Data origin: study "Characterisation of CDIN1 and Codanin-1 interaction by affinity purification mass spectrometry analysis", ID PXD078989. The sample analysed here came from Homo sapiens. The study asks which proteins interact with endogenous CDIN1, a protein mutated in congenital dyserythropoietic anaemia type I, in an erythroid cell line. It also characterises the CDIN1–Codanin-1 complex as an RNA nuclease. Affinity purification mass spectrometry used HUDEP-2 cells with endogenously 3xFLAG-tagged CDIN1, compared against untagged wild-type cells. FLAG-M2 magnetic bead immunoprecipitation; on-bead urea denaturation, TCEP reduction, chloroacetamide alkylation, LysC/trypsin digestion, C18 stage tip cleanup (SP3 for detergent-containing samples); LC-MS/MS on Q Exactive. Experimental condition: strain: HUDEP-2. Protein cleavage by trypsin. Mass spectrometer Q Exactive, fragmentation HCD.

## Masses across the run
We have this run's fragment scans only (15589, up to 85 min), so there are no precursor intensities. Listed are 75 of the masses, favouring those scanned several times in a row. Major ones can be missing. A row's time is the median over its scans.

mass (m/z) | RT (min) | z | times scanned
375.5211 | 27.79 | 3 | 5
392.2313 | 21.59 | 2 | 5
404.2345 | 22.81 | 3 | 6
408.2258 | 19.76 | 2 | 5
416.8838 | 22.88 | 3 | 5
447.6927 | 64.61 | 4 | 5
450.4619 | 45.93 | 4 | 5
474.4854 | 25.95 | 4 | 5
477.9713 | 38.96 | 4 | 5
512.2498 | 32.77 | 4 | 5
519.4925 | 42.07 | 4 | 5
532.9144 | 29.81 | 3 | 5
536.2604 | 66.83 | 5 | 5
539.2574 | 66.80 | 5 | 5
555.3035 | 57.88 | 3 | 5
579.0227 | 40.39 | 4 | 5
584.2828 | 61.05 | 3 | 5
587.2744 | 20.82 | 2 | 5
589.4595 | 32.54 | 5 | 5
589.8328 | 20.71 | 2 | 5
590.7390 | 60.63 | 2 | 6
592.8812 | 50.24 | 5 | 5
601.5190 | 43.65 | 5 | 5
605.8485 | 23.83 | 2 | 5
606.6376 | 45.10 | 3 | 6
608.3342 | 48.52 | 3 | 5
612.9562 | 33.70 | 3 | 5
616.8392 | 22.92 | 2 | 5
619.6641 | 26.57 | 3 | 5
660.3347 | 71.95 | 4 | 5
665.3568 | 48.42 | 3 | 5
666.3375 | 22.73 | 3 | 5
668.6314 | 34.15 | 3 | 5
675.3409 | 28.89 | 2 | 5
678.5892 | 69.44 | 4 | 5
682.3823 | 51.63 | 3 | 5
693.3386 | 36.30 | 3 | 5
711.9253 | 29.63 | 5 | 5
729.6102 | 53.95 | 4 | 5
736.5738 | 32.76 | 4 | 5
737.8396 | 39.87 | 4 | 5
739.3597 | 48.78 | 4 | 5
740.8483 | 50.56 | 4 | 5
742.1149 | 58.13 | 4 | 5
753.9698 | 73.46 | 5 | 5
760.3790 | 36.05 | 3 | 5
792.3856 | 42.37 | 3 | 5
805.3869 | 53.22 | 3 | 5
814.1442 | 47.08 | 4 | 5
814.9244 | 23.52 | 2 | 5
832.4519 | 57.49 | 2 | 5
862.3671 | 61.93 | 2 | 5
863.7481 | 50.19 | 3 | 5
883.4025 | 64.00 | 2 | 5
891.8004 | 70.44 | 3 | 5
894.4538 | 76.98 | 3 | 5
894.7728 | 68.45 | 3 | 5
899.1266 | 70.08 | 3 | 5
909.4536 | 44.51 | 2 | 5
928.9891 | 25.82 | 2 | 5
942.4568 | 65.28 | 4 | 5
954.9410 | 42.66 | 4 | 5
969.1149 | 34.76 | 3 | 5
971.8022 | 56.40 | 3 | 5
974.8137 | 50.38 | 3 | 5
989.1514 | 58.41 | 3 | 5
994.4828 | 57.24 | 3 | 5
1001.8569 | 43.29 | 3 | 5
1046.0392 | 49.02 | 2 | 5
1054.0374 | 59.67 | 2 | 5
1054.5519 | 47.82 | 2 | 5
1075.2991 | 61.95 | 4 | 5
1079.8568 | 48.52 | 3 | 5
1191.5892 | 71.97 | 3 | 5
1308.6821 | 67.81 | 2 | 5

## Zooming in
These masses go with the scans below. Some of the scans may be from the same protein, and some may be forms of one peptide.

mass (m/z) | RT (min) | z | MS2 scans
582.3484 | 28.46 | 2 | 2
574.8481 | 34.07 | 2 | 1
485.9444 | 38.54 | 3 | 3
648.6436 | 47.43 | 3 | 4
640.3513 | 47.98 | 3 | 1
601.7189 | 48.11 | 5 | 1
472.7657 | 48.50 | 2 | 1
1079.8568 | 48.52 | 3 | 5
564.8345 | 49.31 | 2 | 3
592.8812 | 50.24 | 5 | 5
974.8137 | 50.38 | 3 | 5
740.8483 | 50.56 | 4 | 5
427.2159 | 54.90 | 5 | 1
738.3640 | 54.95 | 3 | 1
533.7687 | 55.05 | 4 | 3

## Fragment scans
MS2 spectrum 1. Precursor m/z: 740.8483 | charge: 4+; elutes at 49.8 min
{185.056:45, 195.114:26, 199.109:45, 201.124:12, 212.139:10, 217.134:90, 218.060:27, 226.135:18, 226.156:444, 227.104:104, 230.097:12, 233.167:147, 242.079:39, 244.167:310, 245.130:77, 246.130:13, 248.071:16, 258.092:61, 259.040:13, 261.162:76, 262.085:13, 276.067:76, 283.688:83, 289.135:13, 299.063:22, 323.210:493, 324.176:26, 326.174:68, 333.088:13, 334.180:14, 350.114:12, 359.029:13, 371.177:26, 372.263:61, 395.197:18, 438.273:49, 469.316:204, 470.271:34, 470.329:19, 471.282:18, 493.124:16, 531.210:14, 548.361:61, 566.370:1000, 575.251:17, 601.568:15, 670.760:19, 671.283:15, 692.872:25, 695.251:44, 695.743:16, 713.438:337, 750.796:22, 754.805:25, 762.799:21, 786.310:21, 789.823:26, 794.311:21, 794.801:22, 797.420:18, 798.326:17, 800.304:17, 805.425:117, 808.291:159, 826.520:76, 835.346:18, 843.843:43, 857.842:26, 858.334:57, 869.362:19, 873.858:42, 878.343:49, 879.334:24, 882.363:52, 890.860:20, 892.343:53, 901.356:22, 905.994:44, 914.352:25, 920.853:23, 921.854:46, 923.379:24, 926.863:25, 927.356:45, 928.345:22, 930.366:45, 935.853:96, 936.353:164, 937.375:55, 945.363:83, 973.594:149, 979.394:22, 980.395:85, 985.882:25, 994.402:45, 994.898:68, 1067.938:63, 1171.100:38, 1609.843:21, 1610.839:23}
Labelled peaks: 244.167 = y2, 372.263 = y3, 469.316 = y4, 566.370 = y5, 283.688 = y5²⁺, 713.438 = y6, 826.520 = y7, 973.594 = y8, 1609.843 = y14, 805.425 = y14²⁺, 276.067 = b2, 333.088 = b3, 493.124 = b4, 808.291 = b13²⁺, 857.842 = b14²⁺, 901.356 = b15²⁺, 994.402 = b17²⁺, 1067.938 = b18²⁺, 226.156 = y2-H2O, 892.343 = b15-H2O²⁺, 935.853 = b16-H2O²⁺, 936.353 = b16-NH3²⁺, 985.882 = b17-NH3²⁺, 248.071 = a2, 195.114 = int. PP, 201.124 = int. TV, 217.134 = int. FP-CO, 218.060 = int. C(+57.02)G, 230.097 = int. PC(+57.02)-CO, 233.167 = int. FI-CO, 245.130 = int. FP, 258.092 = int. PC(+57.02), 261.162 = int. FI, 262.085 = int. C(+57.02)T, 289.135 = int. C(+57.02)K, 323.210 = int. PPK, 334.180 = int. SVF, 371.177 = int. PC(+57.02)I, 531.210 = int. PC(+57.02)IC(+57.02), 994.898 = b17²⁺ 13C, 1610.839 = y14 13C
What it could be:
* DC(+57.02)GC(+57.02)KPC(+57.02)IC(+57.02)TVPEVSSVFIFPPKPK + a potassium ion in place of a proton (+37.956 Da) (site open) (prob. 90%)

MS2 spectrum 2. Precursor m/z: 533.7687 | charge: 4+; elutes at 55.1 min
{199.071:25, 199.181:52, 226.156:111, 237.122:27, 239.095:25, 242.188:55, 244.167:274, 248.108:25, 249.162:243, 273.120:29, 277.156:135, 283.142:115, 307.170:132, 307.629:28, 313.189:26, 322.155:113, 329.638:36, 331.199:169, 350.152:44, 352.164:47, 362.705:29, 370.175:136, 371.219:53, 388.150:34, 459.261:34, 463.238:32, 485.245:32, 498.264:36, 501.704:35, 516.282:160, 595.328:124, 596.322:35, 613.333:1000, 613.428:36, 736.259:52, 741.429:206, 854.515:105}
Labelled peaks: none made
What it could be: unknown

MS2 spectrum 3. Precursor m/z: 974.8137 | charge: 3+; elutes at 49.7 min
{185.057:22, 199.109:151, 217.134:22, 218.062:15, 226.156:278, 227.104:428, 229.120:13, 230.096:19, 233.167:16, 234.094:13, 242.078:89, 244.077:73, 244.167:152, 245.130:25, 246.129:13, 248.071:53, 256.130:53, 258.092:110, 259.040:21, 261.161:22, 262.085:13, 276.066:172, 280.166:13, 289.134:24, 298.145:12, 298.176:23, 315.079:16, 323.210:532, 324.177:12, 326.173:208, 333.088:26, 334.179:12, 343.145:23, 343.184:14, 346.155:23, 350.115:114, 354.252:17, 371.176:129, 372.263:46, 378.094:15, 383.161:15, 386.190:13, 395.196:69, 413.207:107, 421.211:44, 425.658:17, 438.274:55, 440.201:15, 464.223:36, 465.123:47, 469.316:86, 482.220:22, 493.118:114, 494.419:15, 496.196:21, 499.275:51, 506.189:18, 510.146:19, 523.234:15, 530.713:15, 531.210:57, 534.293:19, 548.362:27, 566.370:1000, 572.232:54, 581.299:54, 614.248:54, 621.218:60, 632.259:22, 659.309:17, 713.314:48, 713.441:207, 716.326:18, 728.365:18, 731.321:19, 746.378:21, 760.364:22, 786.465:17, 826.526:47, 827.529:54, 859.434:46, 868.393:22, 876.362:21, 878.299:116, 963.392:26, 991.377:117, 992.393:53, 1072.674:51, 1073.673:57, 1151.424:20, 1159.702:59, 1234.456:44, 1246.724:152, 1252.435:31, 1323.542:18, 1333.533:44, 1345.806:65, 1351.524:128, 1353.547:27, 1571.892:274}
Relative to scan 1, the neutral mass is about 37.94 Da lighter. Shared peaks include that scan's b3, b4, y2, y3, y4, y5, y6 and y7. Shifted by that mass, divided by the ion's charge: that scan's y14 to 1571.892, y14²⁺ to 786.465.
Labelled peaks: 244.167 = y2, 372.263 = y3, 469.316 = y4, 566.370 = y5, 713.441 = y6, 826.526 = y7, 1072.674 = y9, 1159.702 = y10, 1246.724 = y11, 1345.806 = y12, 1571.892 = y14, 786.465 = y14²⁺, 276.066 = b2, 333.088 = b3, 493.118 = b4, 621.218 = b5, 878.299 = b7, 991.377 = b8, 496.196 = b8²⁺, 1151.424 = b9, 1351.524 = b11, 226.156 = y2-H2O, 354.252 = y3-H2O, 315.079 = b3-H2O, 1234.456 = b10-H2O, 1333.533 = b11-H2O, 248.071 = a2, 465.123 = a4, 963.392 = a8, 1323.542 = a11, 199.109 = int. PE-CO, 217.134 = int. FP-CO, 218.062 = int. C(+57.02)G, 227.104 = int. PE, 229.120 = int. EV, 230.096 = int. PC(+57.02)-CO, 233.167 = int. FI-CO, 234.094 = int. C(+57.02)T-CO, 244.077 = int. C(+57.02)T-H2O, 245.130 = int. FP, 258.092 = int. PC(+57.02), 261.161 = int. FI, 262.085 = int. C(+57.02)T, 280.166 = int. TVP-H2O, 289.134 = int. C(+57.02)K, 298.176 = int. TVP, 323.210 = int. PPK, 326.173 = int. VPE, 334.179 = int. SVF, 346.155 = int. GC(+57.02)K, 371.176 = int. PC(+57.02)I, 378.094 = int. C(+57.02)GC(+57.02), 386.190 = int. C(+57.02)KP, 413.207 = int. PEVS, 421.211 = int. SSVF, 499.275 = int. KPC(+57.02)I, 506.189 = int. C(+57.02)GC(+57.02)K, 531.210 = int. PC(+57.02)IC(+57.02), 632.259 = int. PC(+57.02)IC(+57.02)T, 731.321 = int. PC(+57.02)IC(+57.02)TV, 1073.673 = y9 13C
What it could be:
* DC(+57.02)GC(+57.02)KPC(+57.02)IC(+57.02)TVPEVSSVFIFPPKPK (prob. 99%)

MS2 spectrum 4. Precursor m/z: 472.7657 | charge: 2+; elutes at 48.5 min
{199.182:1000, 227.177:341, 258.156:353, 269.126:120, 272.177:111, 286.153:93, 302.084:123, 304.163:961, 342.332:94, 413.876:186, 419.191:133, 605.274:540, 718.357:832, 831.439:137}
Labelled peaks: 304.163 = y2, 419.191 = y3, 605.274 = y4, 718.357 = y5, 831.439 = y6, 227.177 = b2, 286.153 = y2-H2O, 199.182 = a2
What it could be:
* ILLWDT(+27.99)R (prob. 90%)

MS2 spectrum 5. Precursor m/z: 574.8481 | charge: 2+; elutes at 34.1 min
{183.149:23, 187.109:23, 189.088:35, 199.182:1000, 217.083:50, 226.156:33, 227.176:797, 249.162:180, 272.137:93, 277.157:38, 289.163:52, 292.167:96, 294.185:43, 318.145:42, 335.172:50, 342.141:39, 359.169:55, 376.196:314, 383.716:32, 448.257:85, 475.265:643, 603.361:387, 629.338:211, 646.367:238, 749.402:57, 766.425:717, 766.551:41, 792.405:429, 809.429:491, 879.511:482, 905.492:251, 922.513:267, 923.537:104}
Labelled peaks: 289.163 = y2, 376.196 = y3, 475.265 = y4, 603.361 = y5, 766.425 = y6, 383.716 = y6²⁺, 879.511 = y7, 272.137 = y2-NH3, 359.169 = y3-NH3, 749.402 = y6-NH3
What it could be:
* RLIYKVSNR (prob. 90%)

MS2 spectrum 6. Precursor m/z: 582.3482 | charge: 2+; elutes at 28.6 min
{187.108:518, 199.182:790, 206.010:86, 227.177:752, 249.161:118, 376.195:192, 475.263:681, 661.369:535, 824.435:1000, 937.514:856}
Labelled peaks: 376.195 = y3, 475.263 = y4, 661.369 = y5, 824.435 = y6, 937.514 = y7, 227.177 = b2, 199.182 = a2, 187.108 = int. VS
What it could be:
* LLIYK(+58.01)VSNR (prob. 75%)

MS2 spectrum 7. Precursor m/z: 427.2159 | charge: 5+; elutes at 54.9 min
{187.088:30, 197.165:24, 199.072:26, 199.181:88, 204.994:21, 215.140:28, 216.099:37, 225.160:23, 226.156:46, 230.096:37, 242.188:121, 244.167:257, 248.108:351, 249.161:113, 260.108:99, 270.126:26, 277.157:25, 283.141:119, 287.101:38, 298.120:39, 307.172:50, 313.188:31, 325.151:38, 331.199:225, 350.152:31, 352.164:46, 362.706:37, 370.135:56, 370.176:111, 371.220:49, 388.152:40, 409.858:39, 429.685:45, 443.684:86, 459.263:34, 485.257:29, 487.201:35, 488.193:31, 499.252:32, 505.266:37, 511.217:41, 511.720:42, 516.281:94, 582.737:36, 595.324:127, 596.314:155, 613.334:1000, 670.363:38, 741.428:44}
Labelled peaks: none made
What it could be: unidentified

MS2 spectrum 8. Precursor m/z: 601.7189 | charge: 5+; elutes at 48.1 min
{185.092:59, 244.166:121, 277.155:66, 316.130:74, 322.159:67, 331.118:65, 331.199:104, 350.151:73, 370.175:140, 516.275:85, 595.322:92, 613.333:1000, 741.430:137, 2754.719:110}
Labelled peaks: 613.333 = b8, 595.322 = b8-H2O
What it could be:
* SAAGAAALALTVDLPPASSEARNSAFGFQGR via the M+1 peak (prob. 55%)
* TMTLHTKASGMALLHQIQGNELEPLNR via the M+1 peak (prob. 10%)
* SAAGAAALALTVDLPPASSEARN(+0.98)SAFGFQGR (prob. 5%)

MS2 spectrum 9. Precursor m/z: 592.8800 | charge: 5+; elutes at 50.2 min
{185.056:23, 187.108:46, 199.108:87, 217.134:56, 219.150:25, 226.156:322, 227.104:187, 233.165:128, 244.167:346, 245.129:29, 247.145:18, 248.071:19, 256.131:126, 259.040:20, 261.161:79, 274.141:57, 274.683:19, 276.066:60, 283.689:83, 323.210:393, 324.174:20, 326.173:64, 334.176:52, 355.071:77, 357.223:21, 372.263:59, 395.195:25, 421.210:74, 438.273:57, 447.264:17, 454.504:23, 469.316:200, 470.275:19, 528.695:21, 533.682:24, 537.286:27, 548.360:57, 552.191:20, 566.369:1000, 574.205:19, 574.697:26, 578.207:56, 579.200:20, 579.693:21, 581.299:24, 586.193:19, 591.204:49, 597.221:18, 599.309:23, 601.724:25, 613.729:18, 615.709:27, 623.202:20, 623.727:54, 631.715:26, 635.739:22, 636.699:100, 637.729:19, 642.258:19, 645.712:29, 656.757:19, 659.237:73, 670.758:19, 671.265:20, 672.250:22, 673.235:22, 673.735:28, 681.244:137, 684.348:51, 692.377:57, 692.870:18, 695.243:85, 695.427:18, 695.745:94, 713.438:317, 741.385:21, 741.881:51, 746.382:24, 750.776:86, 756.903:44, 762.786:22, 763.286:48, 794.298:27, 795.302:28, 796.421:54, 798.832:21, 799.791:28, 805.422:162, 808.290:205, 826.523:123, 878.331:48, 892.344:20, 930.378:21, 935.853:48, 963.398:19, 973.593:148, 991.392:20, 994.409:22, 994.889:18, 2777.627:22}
Relative to scan 3, the neutral mass is about 37.94 Da heavier. Recurring here: scan 3's b2, b8, y2, y3, y4, y5, y6 and y7. Moved by the same mass, divided by the ion's charge: scan 3's y14²⁺ to 805.422.
Labelled peaks: 244.167 = y2, 372.263 = y3, 469.316 = y4, 566.369 = y5, 283.689 = y5²⁺, 713.438 = y6, 357.223 = y6²⁺, 826.523 = y7, 973.593 = y8, 756.903 = y13²⁺, 805.422 = y14²⁺, 537.286 = y14³⁺, 276.066 = b2, 991.392 = b8, 808.290 = b13²⁺, 226.156 = y2-H2O, 796.421 = y14-H2O²⁺, 892.344 = b15-H2O²⁺, 935.853 = b16-H2O²⁺, 248.071 = a2, 187.108 = int. VS, 217.134 = int. FP-CO, 219.150 = int. VF-CO, 233.165 = int. FI-CO, 245.129 = int. FP, 247.145 = int. VF, 256.131 = int. VSS-H2O, 261.161 = int. FI, 274.141 = int. VSS, 323.210 = int. PPK, 334.176 = int. SVF, 421.210 = int. SSVF, 447.264 = int. SVFI
What it could be:
* DC(+57.02)GC(+57.02)KPC(+57.02)IC(+57.02)TVPEVSSVFIFPPKPK and a calcium ion in place of two protons (+37.947 Da), position not fixed by the fragments (prob. 90%)

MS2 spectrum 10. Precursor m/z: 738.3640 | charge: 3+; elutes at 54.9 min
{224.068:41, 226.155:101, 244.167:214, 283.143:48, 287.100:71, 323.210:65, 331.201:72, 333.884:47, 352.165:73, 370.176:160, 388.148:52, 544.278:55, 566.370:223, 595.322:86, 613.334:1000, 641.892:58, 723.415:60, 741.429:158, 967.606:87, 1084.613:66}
Labelled peaks: 613.334 = y5, 741.429 = y6, 595.322 = y5-H2O, 723.415 = y6-H2O
What it could be:
* PYEC(+57.02)IEC(+57.02)GKTFSKTSHLR (prob. 30%)

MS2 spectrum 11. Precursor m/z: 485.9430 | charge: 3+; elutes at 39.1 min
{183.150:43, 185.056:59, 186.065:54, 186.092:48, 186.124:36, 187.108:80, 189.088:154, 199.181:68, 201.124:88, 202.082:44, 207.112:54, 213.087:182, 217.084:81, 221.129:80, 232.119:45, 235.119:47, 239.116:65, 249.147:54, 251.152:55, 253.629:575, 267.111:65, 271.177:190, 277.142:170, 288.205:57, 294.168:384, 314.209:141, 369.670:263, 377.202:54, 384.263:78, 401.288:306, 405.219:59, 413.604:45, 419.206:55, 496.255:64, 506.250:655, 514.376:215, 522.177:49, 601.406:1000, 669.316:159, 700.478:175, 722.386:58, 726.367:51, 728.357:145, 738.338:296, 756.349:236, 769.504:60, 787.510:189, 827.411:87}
Labelled peaks: 288.205 = y2, 401.288 = y3, 514.376 = y4, 251.152 = b2, 496.255 = b5, 827.411 = b8, 271.177 = y2-NH3, 384.263 = y3-NH3
What it could be:
* HIGTSALM(+15.99)DLLLR (prob. 45%)
* HIGTSAIM(+15.99)DLLLR (prob. 45%)

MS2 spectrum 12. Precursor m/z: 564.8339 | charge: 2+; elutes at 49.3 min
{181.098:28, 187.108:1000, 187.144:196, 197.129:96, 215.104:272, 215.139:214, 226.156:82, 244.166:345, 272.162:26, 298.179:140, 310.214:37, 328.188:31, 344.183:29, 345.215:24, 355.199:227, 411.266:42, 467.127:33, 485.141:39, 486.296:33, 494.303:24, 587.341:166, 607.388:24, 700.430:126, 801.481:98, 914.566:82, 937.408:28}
Labelled peaks: 244.166 = y2, 486.296 = y4, 587.341 = y5, 700.430 = y6, 801.481 = y7, 914.566 = y8, 215.104 = b2, 328.188 = b3, 226.156 = y2-H2O, 355.199 = y3-H2O, 187.108 = a2, 187.144 = int. LT-CO, 197.129 = int. LT-H2O, 215.139 = int. LT, 344.183 = int. TLT(+27.99)
What it could be:
* DVLTITLT(+27.99)PK (prob. 50%)
* DVLTIT(+27.99)LTPK (prob. 30%)

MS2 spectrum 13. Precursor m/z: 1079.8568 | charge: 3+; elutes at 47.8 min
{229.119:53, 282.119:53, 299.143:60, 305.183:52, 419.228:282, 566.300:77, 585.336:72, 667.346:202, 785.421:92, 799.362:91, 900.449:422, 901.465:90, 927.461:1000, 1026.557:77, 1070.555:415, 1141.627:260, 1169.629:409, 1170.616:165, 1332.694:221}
Labelled peaks: 305.183 = y3, 419.228 = y5, 566.300 = y6, 667.346 = y7, 927.461 = y9, 585.336 = b5, 785.421 = b7, 900.449 = b8, 229.119 = int. VE
What it could be:
* ISRVEAEDVGVYYC(+57.02)AN(+0.98)LQELPYTFGGGTK (prob. 45%)
* ISRVEAEDVGVYYC(+57.02)ANLQELPYTFGGGTK via the M+1 peak (prob. 35%)
* ISRVEAEDVGVYYC(+57.02)ANLQ(+0.98)ELPYTFGGGTK (prob. 10%)

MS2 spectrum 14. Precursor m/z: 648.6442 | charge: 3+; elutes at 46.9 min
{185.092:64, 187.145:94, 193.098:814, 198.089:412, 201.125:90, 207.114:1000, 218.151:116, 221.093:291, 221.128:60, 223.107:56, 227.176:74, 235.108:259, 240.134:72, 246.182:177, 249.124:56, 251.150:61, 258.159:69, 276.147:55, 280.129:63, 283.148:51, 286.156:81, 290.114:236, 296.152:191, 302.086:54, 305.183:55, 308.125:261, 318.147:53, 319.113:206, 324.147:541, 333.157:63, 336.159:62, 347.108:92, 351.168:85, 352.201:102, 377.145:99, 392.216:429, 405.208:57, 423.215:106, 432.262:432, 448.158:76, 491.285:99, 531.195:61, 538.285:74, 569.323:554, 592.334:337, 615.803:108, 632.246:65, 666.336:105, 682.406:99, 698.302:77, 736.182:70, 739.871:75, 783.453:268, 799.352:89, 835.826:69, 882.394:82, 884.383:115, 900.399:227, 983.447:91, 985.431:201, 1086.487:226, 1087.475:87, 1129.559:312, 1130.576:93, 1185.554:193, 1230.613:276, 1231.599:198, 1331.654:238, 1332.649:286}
Labelled peaks: none made
What it could be: no confident match

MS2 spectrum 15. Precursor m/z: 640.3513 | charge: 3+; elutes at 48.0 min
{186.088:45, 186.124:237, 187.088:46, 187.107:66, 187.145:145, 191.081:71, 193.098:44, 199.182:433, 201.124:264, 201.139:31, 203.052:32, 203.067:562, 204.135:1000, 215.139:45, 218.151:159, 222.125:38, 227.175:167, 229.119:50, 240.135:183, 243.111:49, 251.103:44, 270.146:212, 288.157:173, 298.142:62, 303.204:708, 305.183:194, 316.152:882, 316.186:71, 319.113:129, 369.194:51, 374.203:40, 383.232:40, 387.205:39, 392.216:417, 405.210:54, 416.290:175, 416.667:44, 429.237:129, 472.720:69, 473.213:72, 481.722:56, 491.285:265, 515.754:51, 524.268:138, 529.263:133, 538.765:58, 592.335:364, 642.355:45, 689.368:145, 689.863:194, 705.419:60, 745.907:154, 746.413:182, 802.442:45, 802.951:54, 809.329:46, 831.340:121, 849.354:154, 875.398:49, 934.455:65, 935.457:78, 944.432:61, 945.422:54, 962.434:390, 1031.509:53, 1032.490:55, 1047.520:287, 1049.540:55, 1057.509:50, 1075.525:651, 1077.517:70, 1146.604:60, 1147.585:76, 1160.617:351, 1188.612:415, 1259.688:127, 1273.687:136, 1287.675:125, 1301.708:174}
Labelled peaks: 204.135 = y2, 303.204 = y3, 416.290 = y4, 689.368 = y12²⁺, 745.907 = y13²⁺, 802.442 = y14²⁺, 203.067 = b2, 316.152 = b3, 429.237 = b4, 186.124 = y2-H2O, 187.107 = y2-NH3, 298.142 = b3-H2O, 288.157 = a3, 689.863 = y12²⁺ 13C, 746.413 = y13²⁺ 13C, 802.951 = y14²⁺ 13C
What it could be:
* SDLLLSGRDW(+31.99)NTLIVGK (prob. 35%)

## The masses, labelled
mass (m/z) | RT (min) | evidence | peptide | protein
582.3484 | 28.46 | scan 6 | LLIYK(+58.01)VSNR (uncertain) | -
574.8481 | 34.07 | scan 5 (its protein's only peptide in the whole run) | RLIYKVSNR | IGKV2-30 (rests on one peptide)
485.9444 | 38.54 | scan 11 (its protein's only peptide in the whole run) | HIGTSALM(+15.99)DLLLR (I or L uncertain) | PPP6R1 (or a close relative) (rests on one peptide)
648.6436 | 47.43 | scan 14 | not assigned | -
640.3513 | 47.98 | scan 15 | SDLLLSGRDW(+31.99)NTLIVGK (only a guess) | PRMT5, if the peptide is right
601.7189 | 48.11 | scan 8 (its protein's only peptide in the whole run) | SAAGAAALALTVDLPPASSEARNSAFGFQGR via the M+1 peak (uncertain) | TNFSF9, if the peptide is right (rests on one peptide)
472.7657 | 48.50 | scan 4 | ILLWDT(+27.99)R | WDR77 (or a close relative)
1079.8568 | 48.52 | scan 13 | ISRVEAEDVGVYYC(+57.02)AN(+0.98)LQELPYTFGGGTK (uncertain) | -
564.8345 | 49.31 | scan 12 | DVLTITLT(+27.99)PK (only a guess) | -
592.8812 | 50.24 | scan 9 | DC(+57.02)GC(+57.02)KPC(+57.02)IC(+57.02)TVPEVSSVFIFPPKPK + a calcium ion in place of two protons (+37.947 Da) (site open) | -
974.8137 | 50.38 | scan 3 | DC(+57.02)GC(+57.02)KPC(+57.02)IC(+57.02)TVPEVSSVFIFPPKPK | -
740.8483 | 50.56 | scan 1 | DC(+57.02)GC(+57.02)KPC(+57.02)IC(+57.02)TVPEVSSVFIFPPKPK plus a potassium ion in place of a proton (+37.956 Da), site not determined | -
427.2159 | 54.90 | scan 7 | not assigned | -
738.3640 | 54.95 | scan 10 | PYEC(+57.02)IEC(+57.02)GKTFSKTSHLR (only a guess) | -
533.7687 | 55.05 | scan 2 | not assigned | -